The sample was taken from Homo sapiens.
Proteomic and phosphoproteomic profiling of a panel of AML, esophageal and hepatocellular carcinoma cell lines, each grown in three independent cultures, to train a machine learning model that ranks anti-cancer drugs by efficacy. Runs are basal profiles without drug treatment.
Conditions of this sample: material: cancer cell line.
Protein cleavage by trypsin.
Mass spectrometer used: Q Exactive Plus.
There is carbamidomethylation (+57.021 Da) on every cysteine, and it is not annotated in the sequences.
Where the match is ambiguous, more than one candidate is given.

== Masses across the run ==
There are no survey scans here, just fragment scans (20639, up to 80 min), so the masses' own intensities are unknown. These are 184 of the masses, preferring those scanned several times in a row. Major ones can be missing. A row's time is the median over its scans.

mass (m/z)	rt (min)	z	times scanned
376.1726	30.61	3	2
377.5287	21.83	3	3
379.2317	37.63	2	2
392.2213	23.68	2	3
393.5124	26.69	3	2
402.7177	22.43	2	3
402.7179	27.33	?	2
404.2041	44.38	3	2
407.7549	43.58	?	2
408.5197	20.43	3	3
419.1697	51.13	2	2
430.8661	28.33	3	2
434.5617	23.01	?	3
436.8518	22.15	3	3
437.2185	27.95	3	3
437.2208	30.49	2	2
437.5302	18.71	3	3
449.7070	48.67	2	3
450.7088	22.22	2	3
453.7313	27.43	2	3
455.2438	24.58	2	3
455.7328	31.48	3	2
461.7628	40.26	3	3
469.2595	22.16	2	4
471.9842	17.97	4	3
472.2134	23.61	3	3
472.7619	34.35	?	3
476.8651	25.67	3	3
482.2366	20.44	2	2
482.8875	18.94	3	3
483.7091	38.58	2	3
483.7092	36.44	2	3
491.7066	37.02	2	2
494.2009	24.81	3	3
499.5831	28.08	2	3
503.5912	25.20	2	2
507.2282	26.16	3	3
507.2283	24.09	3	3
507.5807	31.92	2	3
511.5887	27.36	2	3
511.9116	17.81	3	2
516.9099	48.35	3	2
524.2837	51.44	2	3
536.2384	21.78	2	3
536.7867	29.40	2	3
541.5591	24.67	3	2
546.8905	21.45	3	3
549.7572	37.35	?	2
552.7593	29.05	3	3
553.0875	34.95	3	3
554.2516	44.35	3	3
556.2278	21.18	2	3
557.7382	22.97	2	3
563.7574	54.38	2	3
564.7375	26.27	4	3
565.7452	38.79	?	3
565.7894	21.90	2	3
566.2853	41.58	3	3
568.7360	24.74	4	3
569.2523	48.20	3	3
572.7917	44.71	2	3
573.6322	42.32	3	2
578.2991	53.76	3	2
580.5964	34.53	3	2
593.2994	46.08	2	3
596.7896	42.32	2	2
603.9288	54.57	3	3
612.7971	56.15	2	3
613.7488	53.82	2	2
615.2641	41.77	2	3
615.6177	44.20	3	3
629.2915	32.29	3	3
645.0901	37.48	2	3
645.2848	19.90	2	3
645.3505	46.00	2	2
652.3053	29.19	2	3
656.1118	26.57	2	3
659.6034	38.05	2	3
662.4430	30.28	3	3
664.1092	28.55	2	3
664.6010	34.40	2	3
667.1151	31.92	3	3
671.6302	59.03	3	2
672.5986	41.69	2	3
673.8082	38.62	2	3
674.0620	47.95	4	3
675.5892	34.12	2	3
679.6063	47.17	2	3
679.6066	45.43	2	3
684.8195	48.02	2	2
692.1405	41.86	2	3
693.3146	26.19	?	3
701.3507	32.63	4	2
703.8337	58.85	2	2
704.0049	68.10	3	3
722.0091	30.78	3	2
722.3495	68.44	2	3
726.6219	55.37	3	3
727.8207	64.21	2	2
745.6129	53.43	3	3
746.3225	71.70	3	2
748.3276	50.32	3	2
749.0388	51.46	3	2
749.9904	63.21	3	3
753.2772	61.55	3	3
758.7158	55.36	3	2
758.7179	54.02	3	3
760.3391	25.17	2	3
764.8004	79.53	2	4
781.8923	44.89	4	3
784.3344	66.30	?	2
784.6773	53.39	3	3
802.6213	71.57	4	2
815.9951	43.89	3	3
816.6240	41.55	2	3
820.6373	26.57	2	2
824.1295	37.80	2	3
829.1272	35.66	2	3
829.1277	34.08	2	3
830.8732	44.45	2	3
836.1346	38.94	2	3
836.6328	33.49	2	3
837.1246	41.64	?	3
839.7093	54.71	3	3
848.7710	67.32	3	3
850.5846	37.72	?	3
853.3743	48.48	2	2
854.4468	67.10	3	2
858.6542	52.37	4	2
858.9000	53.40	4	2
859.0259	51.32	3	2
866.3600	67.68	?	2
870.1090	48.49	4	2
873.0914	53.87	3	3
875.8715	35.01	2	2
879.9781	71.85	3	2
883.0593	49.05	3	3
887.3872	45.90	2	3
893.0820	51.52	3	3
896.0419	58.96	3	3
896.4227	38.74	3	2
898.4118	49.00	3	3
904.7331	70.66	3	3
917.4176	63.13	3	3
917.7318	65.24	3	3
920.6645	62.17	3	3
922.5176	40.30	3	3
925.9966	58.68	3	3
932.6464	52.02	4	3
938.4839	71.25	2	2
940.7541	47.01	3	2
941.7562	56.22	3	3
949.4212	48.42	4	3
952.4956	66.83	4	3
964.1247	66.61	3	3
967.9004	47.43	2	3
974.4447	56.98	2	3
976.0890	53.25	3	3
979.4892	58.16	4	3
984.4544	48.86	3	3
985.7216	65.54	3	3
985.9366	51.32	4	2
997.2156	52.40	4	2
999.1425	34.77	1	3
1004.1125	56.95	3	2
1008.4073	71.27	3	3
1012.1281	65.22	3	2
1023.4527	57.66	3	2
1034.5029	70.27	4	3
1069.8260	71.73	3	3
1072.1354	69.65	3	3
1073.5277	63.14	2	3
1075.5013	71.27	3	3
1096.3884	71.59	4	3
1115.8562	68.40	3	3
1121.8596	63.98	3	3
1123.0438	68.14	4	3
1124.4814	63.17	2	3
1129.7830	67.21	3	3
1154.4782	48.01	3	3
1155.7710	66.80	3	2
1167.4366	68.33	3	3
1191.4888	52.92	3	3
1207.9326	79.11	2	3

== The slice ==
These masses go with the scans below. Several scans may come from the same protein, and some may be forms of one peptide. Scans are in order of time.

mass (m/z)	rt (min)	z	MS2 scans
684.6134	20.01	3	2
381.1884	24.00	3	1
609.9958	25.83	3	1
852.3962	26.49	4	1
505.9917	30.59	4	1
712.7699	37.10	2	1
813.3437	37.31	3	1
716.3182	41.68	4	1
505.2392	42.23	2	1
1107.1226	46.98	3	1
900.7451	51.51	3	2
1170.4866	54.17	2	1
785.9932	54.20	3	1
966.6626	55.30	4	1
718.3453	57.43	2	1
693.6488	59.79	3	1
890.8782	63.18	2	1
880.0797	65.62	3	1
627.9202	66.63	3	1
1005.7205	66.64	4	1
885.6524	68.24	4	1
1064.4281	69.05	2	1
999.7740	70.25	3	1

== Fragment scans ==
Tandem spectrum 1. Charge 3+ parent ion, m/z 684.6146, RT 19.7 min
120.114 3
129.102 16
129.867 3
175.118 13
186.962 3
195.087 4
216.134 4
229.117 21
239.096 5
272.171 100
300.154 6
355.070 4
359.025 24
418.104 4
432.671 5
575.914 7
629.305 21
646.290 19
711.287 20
Proposed sequence: IDASKNEEDEGHSNSS[+79.9663]PR
Estimated confidence: fair
Alternative assignments: IDASKNEEDEGHSNS[+79.9663]SPR - speculative
Fragments explained for the leading candidate: 175.12 y1; 195.09 internal-GH; 216.13 internal-SK; 229.12 b2; 272.17 y2; 300.15 b3; 432.67 y7++; 629.31 y6-H3PO4

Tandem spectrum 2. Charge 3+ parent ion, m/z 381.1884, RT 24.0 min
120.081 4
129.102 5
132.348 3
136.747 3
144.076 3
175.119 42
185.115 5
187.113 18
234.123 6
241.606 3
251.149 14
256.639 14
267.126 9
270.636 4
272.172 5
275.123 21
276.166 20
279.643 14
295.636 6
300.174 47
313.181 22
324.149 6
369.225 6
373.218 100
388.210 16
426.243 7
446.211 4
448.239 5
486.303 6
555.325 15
Proposed sequence: LHHTS[+79.9663]LPTR
Estimated confidence: good
Alternative assignments: LHHT[+79.9663]SLPTR - speculative
Fragments explained for the leading candidate: 175.12 y1; 187.11 y3++; 251.15 b2; 275.12 internal-HH; 276.17 y2; 279.64 b5-H3PO4++; 373.22 y3; 388.21 b3; 446.21 y7++; 486.30 y4; 555.33 y5-H3PO4

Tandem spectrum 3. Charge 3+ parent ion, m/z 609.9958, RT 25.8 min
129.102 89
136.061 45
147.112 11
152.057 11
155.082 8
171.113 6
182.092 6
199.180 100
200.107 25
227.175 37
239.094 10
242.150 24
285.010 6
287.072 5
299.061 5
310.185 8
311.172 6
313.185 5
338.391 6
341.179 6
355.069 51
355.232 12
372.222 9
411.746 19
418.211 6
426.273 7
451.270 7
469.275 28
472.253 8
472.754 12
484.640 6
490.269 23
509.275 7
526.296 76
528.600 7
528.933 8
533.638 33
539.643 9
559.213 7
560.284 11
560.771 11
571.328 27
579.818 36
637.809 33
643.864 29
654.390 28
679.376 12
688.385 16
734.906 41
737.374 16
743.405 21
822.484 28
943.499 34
Proposed sequence: unidentified

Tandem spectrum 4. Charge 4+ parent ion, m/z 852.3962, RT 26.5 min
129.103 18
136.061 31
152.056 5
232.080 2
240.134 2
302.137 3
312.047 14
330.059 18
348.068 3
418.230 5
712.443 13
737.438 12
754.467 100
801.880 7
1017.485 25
Proposed sequence: KT[+79.9663]EAPAAPAAQETKSDGAPASDSKPGSSEAAPSSK
Estimated confidence: speculative
Alternative assignments: KTEAPAAPAAQETKS[+79.9663]DGAPASDSKPGSSEAAPSSK - speculative; KTEAPAAPAAQET[+79.9663]KSDGAPASDSKPGSSEAAPSSK - speculative
Fragments explained for the leading candidate: 129.10 y1-H2O; 418.23 y4; 801.88 y17++; 1017.49 y11

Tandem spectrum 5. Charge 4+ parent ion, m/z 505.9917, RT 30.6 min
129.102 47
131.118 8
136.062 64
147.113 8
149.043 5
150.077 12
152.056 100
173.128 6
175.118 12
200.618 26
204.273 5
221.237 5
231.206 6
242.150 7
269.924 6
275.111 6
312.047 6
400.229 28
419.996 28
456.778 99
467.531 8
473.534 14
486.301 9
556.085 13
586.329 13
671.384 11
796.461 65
Proposed sequence: S[+79.9663]KSQSSGSSATHPISVPGAR
Estimated confidence: speculative
Alternative assignments: SKS[+79.9663]QSSGSSATHPISVPGAR - speculative; SKSQS[+79.9663]SGSSATHPISVPGAR - speculative; SKSQSS[+79.9663]GSSATHPISVPGAR - speculative
Fragments explained for the leading candidate: 175.12 y1; 200.62 y4++; 400.23 y4; 586.33 y6; 796.46 y8

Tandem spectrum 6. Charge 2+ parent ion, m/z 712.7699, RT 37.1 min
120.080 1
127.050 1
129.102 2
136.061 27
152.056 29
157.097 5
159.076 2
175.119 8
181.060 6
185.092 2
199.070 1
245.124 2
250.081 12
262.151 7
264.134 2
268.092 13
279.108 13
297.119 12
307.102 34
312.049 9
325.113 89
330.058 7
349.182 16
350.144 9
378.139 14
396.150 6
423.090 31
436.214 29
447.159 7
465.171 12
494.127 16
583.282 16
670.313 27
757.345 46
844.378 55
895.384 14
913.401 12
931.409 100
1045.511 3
Proposed sequence: [-17.0265]-QSS[+79.9663]GASSSSFSSSR
Estimated confidence: fair
Alternative assignments: [-17.0265]-QS[+79.9663]SGASSSSFSSSR - speculative
Fragments explained for the leading candidate: 120.08 immonium F; 159.08 internal-AS; 175.12 y1; 181.06 b2-H2O; 199.07 b2; 245.12 y2-NH3; 262.15 y2; 268.09 b3-H3PO4; 325.11 b4-H3PO4; 349.18 y3; 396.15 b5-H3PO4; 423.09 b4; 436.21 y4; 494.13 b5; 583.28 y5; 670.31 y6; 757.35 y7; 844.38 y8; 913.40 y9-H2O; 931.41 y9

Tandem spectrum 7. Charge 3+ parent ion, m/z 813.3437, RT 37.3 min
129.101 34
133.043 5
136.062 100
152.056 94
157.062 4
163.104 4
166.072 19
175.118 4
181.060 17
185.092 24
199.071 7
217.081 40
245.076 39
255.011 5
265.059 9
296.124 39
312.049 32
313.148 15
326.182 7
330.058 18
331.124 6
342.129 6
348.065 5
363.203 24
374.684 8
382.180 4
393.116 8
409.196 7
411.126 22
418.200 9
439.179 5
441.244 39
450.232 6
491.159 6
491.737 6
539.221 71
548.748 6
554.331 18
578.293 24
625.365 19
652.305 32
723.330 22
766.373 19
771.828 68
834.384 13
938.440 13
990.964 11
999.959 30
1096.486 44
Proposed sequence: DEPPPASQSTSQDCSQALKQS[+79.9663]P
Estimated confidence: good
Alternative assignments: none close
Peaks accounted for: 133.04 immonium C(cam); 185.09 y2-H3PO4; 217.08 a2; 245.08 b2; 265.06 y2-H2O; 313.15 y3-H3PO4; 331.12 internal-SQD; 342.13 b3; 363.20 internal-PPPA; 393.12 y3-H2O; 411.13 y3; 439.18 b4; 441.24 y4-H3PO4; 450.23 internal-PPPAS; 539.22 y4; 554.33 y5-H3PO4; 578.29 internal-PPPASQ; 625.37 y6-H3PO4; 652.31 y5; 938.44 y8; 999.96 y19-H3PO4++

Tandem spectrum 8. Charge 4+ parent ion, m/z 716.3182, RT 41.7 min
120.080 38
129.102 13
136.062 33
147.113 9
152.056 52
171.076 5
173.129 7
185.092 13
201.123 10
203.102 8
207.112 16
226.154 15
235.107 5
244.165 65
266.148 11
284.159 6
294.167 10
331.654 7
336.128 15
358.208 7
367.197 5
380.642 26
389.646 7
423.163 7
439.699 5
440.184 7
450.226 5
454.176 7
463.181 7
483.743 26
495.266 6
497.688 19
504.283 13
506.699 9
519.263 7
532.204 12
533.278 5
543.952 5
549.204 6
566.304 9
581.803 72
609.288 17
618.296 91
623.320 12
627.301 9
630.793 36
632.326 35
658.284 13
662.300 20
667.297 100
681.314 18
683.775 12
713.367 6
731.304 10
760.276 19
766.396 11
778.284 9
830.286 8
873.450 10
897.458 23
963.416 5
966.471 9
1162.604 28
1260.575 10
Proposed sequence: RHS[+79.9663]SETFSSTTTVTPVS[+79.9663]PSFAHNPK
Estimated confidence: tentative
Alternative assignments: RHSS[+79.9663]ETFSSTTTVTPVS[+79.9663]PSFAHNPK - tentative
Fragments explained for the leading candidate: 120.08 immonium F; 129.10 y1-H2O; 147.11 y1; 173.13 internal-TV-CO; 185.09 internal-PS; 201.12 internal-TV; 203.10 internal-TT; 207.11 internal-FS-CO; 226.15 y2-H2O; 235.11 internal-FS; 244.17 y2; 294.17 b2; 358.21 y3; 380.64 b6-H2O++; 389.65 b6++; 454.18 b7-H2O++; 463.18 b7++; 483.74 y9-H3PO4++; 495.27 y4; 497.69 b8-H2O++; 506.70 b8++; 533.28 y10-H3PO4++; 566.30 y5; 581.80 y11-H3PO4++; 630.79 y11++; 632.33 y12-H3PO4++; 681.31 y12++; 713.37 y6; 760.28 b6-H2O; 778.28 b6; 897.46 y8; 966.47 y9-H3PO4; 1162.60 y11-H3PO4; 1260.58 y11

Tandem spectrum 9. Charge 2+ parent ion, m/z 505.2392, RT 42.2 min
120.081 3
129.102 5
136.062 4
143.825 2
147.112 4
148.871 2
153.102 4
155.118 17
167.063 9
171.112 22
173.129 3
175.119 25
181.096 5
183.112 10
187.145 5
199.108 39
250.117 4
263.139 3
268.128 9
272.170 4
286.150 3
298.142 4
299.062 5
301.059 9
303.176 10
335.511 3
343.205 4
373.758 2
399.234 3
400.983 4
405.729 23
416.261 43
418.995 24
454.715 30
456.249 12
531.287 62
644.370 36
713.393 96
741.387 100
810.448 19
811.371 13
Proposed sequence: TPS[+79.9663]IDLQR
Estimated confidence: firm
Alternative assignments: none close
Peaks accounted for: 171.11 a2; 175.12 y1; 181.10 b2-H2O; 199.11 b2; 268.13 b3-H3PO4; 286.15 y2-NH3; 303.18 y2; 399.23 y3-NH3; 405.73 y7-H3PO4++; 416.26 y3; 454.72 y7++; 456.25 prec-H3PO4++; 531.29 y4; 644.37 y5; 713.39 y6-H3PO4; 810.45 y7-H3PO4; 811.37 y6

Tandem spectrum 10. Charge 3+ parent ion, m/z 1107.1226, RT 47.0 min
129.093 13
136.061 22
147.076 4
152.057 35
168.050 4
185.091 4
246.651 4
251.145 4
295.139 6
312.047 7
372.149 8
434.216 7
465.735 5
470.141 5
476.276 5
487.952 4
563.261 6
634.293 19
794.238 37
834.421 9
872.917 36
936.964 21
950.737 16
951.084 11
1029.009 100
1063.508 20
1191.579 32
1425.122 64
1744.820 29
Proposed sequence: S[+79.9663]SSQPSSCCSDPSKPGGNVEGATQSLAEQMR
Estimated confidence: speculative
Alternative assignments: SSSQPS[+79.9663]SCCSDPSKPGGNVEGATQSLAEQMR - speculative; SSS[+79.9663]QPSSCCSDPSKPGGNVEGATQSLAEQMR - speculative; SS[+79.9663]SQPSSCCSDPSKPGGNVEGATQSLAEQMR - speculative
Fragments explained for the leading candidate: 185.09 internal-PS; 372.15 b4-H3PO4; 434.22 y3; 563.26 y4; 634.29 y5; 834.42 y7; 872.92 y17++; 936.96 y18++; 1029.01 y20++; 1063.51 y9; 1191.58 y11; 1744.82 y17

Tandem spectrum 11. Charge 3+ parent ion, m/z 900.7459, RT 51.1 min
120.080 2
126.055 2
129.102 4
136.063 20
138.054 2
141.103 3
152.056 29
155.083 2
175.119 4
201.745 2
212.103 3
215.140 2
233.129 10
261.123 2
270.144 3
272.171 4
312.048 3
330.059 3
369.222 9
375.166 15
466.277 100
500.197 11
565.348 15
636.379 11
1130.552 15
Proposed sequence: VKEEGYELPY[+79.9663]NPATDDYAVPPPR
Estimated confidence: tentative
Alternative assignments: VKEEGY[+79.9663]ELPYNPATDDYAVPPPR - speculative; VKEEGYELPYNPAT[+79.9663]DDYAVPPPR - speculative
Fragments explained for the leading candidate: 175.12 y1; 212.10 internal-NP; 270.14 internal-PAT; 272.17 y2; 369.22 y3; 466.28 y4; 500.20 internal-PATDD; 565.35 y5; 636.38 y6; 1130.55 y10

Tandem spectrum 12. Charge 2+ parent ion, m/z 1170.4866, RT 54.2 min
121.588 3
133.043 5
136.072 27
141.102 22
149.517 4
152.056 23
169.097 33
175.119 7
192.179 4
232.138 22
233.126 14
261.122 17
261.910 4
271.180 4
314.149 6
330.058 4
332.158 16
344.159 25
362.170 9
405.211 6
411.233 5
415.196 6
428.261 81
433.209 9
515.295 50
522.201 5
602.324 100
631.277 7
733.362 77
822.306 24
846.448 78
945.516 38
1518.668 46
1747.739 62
Proposed sequence: APYTCGGDSDQY[+79.9663]VLMSSPVGR
Estimated confidence: fair
Alternative assignments: APYTCGGDS[+79.9663]DQYVLMSSPVGR - speculative
Fragments explained for the leading candidate: 133.04 immonium C(cam); 141.10 a2; 169.10 b2; 175.12 y1; 232.14 y2; 233.13 internal-PY-CO; 261.12 internal-PY; 314.15 b3-H2O; 332.16 b3; 344.16 internal-PYT-H2O; 362.17 internal-PYT; 405.21 a4; 411.23 y4-NH3; 415.20 b4-H2O; 428.26 y4; 433.21 b4; 515.30 y5; 522.20 internal-PYTC; 602.32 y6; 733.36 y7; 822.31 b8; 846.45 y8; 945.52 y9; 1518.67 y13; 1747.74 y16

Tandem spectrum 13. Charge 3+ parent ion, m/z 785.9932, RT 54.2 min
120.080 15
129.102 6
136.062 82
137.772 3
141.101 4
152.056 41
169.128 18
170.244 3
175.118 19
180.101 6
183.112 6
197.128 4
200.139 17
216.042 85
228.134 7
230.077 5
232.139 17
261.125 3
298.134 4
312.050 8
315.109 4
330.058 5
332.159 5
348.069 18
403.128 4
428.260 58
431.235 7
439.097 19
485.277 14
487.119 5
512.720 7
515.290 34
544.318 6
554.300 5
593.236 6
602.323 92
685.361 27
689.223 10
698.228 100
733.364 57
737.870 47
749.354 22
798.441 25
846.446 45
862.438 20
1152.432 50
Proposed sequence: APYTCGGDSDQY[+79.9663]VLM[+15.9949]SSPVGR
Estimated confidence: firm
Alternative assignments: none close
Peaks accounted for: 141.10 a2; 175.12 y1; 216.04 immonium Y(ph); 230.08 internal-GGD; 232.14 y2; 332.16 b3; 428.26 y4; 487.12 internal-DQY[+79.9663]; 515.29 y5; 593.24 b5; 602.32 y6; 685.36 y7-CH4SO; 749.35 y7; 798.44 y8-CH4SO; 862.44 y8

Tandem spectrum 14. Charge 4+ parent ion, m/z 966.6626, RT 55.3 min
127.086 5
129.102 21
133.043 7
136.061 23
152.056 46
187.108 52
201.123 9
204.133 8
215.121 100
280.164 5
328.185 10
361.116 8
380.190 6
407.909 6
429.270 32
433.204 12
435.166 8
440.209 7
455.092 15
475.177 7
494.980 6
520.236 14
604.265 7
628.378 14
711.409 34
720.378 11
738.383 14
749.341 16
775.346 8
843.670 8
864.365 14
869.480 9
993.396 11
Proposed sequence: DVISNTSDVIGTCEAADVAQKVDEDS[+79.9663]AEDTQSNDGK
Estimated confidence: speculative
Alternative assignments: DVISNTS[+79.9663]DVIGTCEAADVAQKVDEDSAEDTQSNDGK - speculative; DVIS[+79.9663]NTSDVIGTCEAADVAQKVDEDSAEDTQSNDGK - speculative; DVISNT[+79.9663]SDVIGTCEAADVAQKVDEDSAEDTQSNDGK - speculative
Fragments explained for the leading candidate: 129.10 y1-H2O; 133.04 immonium C(cam); 187.11 a2; 204.13 y2; 328.19 b3; 361.12 internal-CEA; 433.20 y4; 520.24 y5; 749.34 y7; 864.37 y8; 993.40 y9

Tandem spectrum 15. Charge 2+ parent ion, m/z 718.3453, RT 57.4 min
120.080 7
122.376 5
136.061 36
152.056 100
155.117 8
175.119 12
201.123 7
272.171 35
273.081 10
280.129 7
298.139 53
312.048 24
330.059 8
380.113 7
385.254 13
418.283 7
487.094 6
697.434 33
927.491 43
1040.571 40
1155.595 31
Proposed sequence: T[+79.9663]VDIDDAQILPR
Estimated confidence: firm
Alternative assignments: none close
Peaks accounted for: 175.12 y1; 272.17 y2; 298.14 b3-H3PO4; 385.25 y3; 697.43 y6; 927.49 y8; 1040.57 y9; 1155.60 y10

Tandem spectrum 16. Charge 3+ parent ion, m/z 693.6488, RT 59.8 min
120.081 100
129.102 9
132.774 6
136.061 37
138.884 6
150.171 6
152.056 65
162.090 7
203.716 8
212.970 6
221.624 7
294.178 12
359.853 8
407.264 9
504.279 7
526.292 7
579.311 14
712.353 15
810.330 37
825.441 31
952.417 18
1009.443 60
Proposed sequence: KVQS[+79.9663]TADIFGDEEGDLFK
Estimated confidence: tentative
Alternative assignments: KVQST[+79.9663]ADIFGDEEGDLFK - speculative
Fragments explained for the leading candidate: 120.08 immonium F; 129.10 y1-H2O; 294.18 y2; 407.26 y3; 504.28 y4-H2O; 526.29 b5-H3PO4; 579.31 y5; 712.35 b7-H3PO4; 810.33 b7; 825.44 b8-H3PO4; 952.42 y8; 1009.44 y9

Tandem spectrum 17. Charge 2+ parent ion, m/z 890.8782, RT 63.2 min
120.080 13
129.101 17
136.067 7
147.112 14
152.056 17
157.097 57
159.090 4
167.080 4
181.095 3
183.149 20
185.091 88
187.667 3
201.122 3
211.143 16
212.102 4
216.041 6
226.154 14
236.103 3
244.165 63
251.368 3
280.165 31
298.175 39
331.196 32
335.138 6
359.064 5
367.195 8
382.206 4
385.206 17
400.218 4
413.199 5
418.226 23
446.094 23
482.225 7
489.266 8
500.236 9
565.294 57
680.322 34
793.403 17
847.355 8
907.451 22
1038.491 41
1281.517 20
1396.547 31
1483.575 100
Proposed sequence: SPLSDY[+79.9663]MNLDFSSPK
Estimated confidence: firm
Alternative assignments: none close
Peaks accounted for: 120.08 immonium F; 129.10 y1-H2O; 147.11 y1; 157.10 a2; 167.08 b2-H2O; 183.15 internal-PL-CO; 185.09 b2; 201.12 internal-LS; 211.14 internal-PL; 216.04 immonium Y(ph); 226.15 y2-H2O; 244.17 y2; 280.17 b3-H2O; 298.18 b3; 331.20 y3; 359.06 internal-DY[+79.9663]; 367.20 b4-H2O; 385.21 b4; 400.22 y4-H2O; 413.20 internal-PLSD; 418.23 y4; 446.09 internal-SDY[+79.9663]; 482.23 b5-H2O; 500.24 b5; 565.29 y5; 680.32 y6; 793.40 y7; 847.36 y14++; 907.45 y8; 1038.49 y9; 1281.52 y10; 1396.55 y11; 1483.58 y12

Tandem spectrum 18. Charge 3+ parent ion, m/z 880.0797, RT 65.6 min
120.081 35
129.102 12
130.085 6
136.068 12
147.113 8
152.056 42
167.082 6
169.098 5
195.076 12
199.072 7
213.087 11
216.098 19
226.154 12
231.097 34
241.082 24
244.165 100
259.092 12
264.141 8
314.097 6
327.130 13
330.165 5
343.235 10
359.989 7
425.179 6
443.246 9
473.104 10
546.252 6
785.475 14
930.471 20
Proposed sequence: EESQDTLTHSS[+79.9663]PSFNLDTLLVPK
Estimated confidence: speculative
Alternative assignments: EESQDTLTHSSPS[+79.9663]FNLDTLLVPK - speculative; EESQDTLTHS[+79.9663]SPSFNLDTLLVPK - speculative
Fragments explained for the leading candidate: 120.08 immonium F; 129.10 y1-H2O; 130.09 y1-NH3; 147.11 y1; 216.10 internal-SQ; 226.15 y2-H2O; 231.10 a2; 241.08 b2-H2O; 244.17 y2; 259.09 b2; 330.17 internal-DTL; 343.24 y3; 785.48 y7

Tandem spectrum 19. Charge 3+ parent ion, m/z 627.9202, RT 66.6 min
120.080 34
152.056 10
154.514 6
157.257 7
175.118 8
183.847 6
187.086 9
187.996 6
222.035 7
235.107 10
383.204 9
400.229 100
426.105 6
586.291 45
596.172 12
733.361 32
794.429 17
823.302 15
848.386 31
Proposed sequence: S[+79.9663]PGEY[+79.9663]INIDFGEPGAR
Estimated confidence: good
Alternative assignments: none close
Peaks accounted for: 120.08 immonium F; 175.12 y1; 383.20 y4-NH3; 400.23 y4; 586.29 y6; 596.17 b5-H3PO4; 733.36 y7; 823.30 b7-H3PO4; 848.39 y8

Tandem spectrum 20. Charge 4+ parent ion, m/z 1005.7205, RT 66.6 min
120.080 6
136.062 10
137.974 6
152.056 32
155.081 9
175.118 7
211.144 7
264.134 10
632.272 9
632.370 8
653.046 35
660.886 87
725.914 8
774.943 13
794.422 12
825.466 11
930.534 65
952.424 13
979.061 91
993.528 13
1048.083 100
Proposed sequence: GPLS[+79.9663]QN[+0.9840]GS[+79.9663]FGPSPVSGGECSPPLTVEPPVRPLSATLNR
Estimated confidence: tentative
Alternative assignments: GPLSQNGSFGPS[+79.9663]PVSGGECS[+79.9663]PPLTVEPPVRPLSATLNR as its M+1 isotope - speculative
Fragments explained for the leading candidate: 120.08 immonium F; 155.08 b2; 175.12 y1; 211.14 internal-PL; 653.05 y18+++; 660.89 y12++; 774.94 y14++; 825.47 y15++; 930.53 y17++; 979.06 y18++

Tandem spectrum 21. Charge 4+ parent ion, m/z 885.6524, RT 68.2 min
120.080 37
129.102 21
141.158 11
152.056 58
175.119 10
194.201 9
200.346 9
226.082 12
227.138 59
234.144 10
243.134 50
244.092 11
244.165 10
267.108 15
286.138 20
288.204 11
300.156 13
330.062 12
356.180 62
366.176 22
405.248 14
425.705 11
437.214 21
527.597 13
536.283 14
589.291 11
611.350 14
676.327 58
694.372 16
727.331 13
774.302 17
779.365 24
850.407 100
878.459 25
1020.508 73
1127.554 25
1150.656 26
Proposed sequence: [+42.0106]-SHVAVENALGLDQQFAGLDLNSSDNQSGGS[+79.9663]TASK
Estimated confidence: tentative
Alternative assignments: [+42.0106]-SHVAVENALGLDQQFAGLDLNSSDNQSGGST[+79.9663]ASK - speculative; [+42.0106]-SHVAVENALGLDQQFAGLDLNSSDNQS[+79.9663]GGSTASK - speculative
Fragments explained for the leading candidate: 120.08 immonium F; 129.10 y1-H2O; 226.08 internal-EN-H2O; 234.14 y2; 244.09 internal-EN; 267.11 b2; 286.14 internal-GLD; 300.16 internal-AVE; 366.18 b3; 425.71 b8++; 437.21 b4; 536.28 b5; 589.29 y7-H3PO4; 676.33 y8-H3PO4; 774.30 y8; 779.37 b7; 850.41 b8; 1020.51 b10

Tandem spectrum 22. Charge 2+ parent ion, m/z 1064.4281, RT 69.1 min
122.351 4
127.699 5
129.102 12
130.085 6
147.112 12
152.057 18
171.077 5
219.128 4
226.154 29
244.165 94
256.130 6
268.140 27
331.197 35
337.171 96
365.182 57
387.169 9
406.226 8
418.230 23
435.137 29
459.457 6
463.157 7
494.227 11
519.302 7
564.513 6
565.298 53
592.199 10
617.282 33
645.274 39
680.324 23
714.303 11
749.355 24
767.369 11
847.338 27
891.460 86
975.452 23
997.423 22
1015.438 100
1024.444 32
Against scan 17, this peptide measures about 347.10 Da heavier. The peaks in common include scan 17's y1, y2, y3, y4, y5 and y6. Moved by the same mass: scan 17's b3 to 645.27 (b5 here), b5 to 847.34 (b7 here).
Proposed sequence: [-17.0265]-QRS[+79.9663]PLSDY[+79.9663]MNLDFSSPK
Estimated confidence: good
Alternative assignments: none close
Peaks accounted for: 129.10 y1-H2O; 130.09 y1-NH3; 147.11 y1; 226.15 y2-H2O; 244.17 y2; 268.14 b2; 331.20 y3; 418.23 y4; 435.14 b3; 565.30 y5; 617.28 a5; 645.27 b5; 680.32 y6; 714.30 b6-H2O; 749.36 b7-H3PO4; 847.34 b7; 1015.44 prec-H3PO4++

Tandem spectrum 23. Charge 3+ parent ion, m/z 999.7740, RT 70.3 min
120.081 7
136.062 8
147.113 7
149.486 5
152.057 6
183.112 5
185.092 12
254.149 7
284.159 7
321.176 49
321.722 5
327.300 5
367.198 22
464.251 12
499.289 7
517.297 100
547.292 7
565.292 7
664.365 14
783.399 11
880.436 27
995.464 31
Proposed sequence: [+42.0106]-AALS[+79.9663]PTFATSTQDSTCLQDSEFPVSSK
Estimated confidence: good
Alternative assignments: none close
Peaks accounted for: 120.08 immonium F; 147.11 y1; 185.09 b2; 284.16 internal-PVS; 321.18 y3; 367.20 b4-H3PO4; 464.25 b5-H3PO4; 499.29 y5-H2O; 517.30 y5; 565.29 b6-H3PO4; 664.37 y6; 783.40 b8-H3PO4; 880.44 y8; 995.46 y9

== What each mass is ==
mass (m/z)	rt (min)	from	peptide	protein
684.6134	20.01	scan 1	IDASKNEEDEGHSNSS[+79.9663]PR (site uncertain)	HNRNPD
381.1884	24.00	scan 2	LHHTS[+79.9663]LPTR (site uncertain)	GAB3
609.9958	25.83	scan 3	no label	-
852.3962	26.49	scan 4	KT[+79.9663]EAPAAPAAQETKSDGAPASDSKPGSSEAAPSSK (only a guess)	BASP1, if the peptide is right
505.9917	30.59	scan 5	S[+79.9663]KSQSSGSSATHPISVPGAR (only a guess)	IRS2, if the peptide is right
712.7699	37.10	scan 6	[-17.0265]-QSS[+79.9663]GASSSSFSSSR (site uncertain)	DDX3X
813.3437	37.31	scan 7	DEPPPASQSTSQDCSQALKQS[+79.9663]P	MIA3
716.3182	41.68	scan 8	RHS[+79.9663]SETFSSTTTVTPVS[+79.9663]PSFAHNPK (site uncertain)	IRS2
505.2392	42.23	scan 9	TPS[+79.9663]IDLQR	DENND4A
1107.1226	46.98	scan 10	S[+79.9663]SSQPSSCCSDPSKPGGNVEGATQSLAEQMR (only a guess)	SQSTM1, if the peptide is right
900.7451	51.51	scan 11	VKEEGYELPY[+79.9663]NPATDDYAVPPPR (site uncertain)	DOK1
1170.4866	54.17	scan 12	APYTCGGDSDQY[+79.9663]VLMSSPVGR (site uncertain)	IRS2
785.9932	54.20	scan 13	APYTCGGDSDQY[+79.9663]VLM[+15.9949]SSPVGR	IRS2
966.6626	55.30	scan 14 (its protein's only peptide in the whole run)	DVISNTSDVIGTCEAADVAQKVDEDS[+79.9663]AEDTQSNDGK (only a guess)	SLK, if the peptide is right (rests on one peptide)
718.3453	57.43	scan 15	T[+79.9663]VDIDDAQILPR	RALGAPA1
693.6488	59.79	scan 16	KVQS[+79.9663]TADIFGDEEGDLFK (site uncertain)	WASHC2A (or a close relative)
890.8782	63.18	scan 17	SPLSDY[+79.9663]MNLDFSSPK	IRS2
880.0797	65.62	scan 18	EESQDTLTHSS[+79.9663]PSFNLDTLLVPK (only a guess)	DENND4A, if the peptide is right
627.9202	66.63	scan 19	S[+79.9663]PGEY[+79.9663]INIDFGEPGAR	IRS2
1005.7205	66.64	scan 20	GPLS[+79.9663]QN[+0.9840]GS[+79.9663]FGPSPVSGGECSPPLTVEPPVRPLSATLNR (only a guess)	MIA3, if the peptide is right
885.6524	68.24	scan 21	[+42.0106]-SHVAVENALGLDQQFAGLDLNSSDNQSGGS[+79.9663]TASK (site uncertain)	DDX3X
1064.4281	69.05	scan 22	[-17.0265]-QRS[+79.9663]PLSDY[+79.9663]MNLDFSSPK	IRS2
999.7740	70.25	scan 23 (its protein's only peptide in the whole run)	[+42.0106]-AALS[+79.9663]PTFATSTQDSTCLQDSEFPVSSK	ZNF317 (rests on one peptide)

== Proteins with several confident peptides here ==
- Scans 6 and 21: 2 peptides of ATP-dependent RNA helicase DDX3X (DDX3X, O00571). These scans cover residues 2-35 and 604-617 of its 662 residues.
- Scans 8, 12, 13, 17, 19 and 22: 5 peptides of Insulin receptor substrate 2 (IRS2, Q9Y4H2). These scans cover residues 812-832, 915-930, 971-987 and 1146-1170 of its 1338 residues. Scan 5 may belong here too.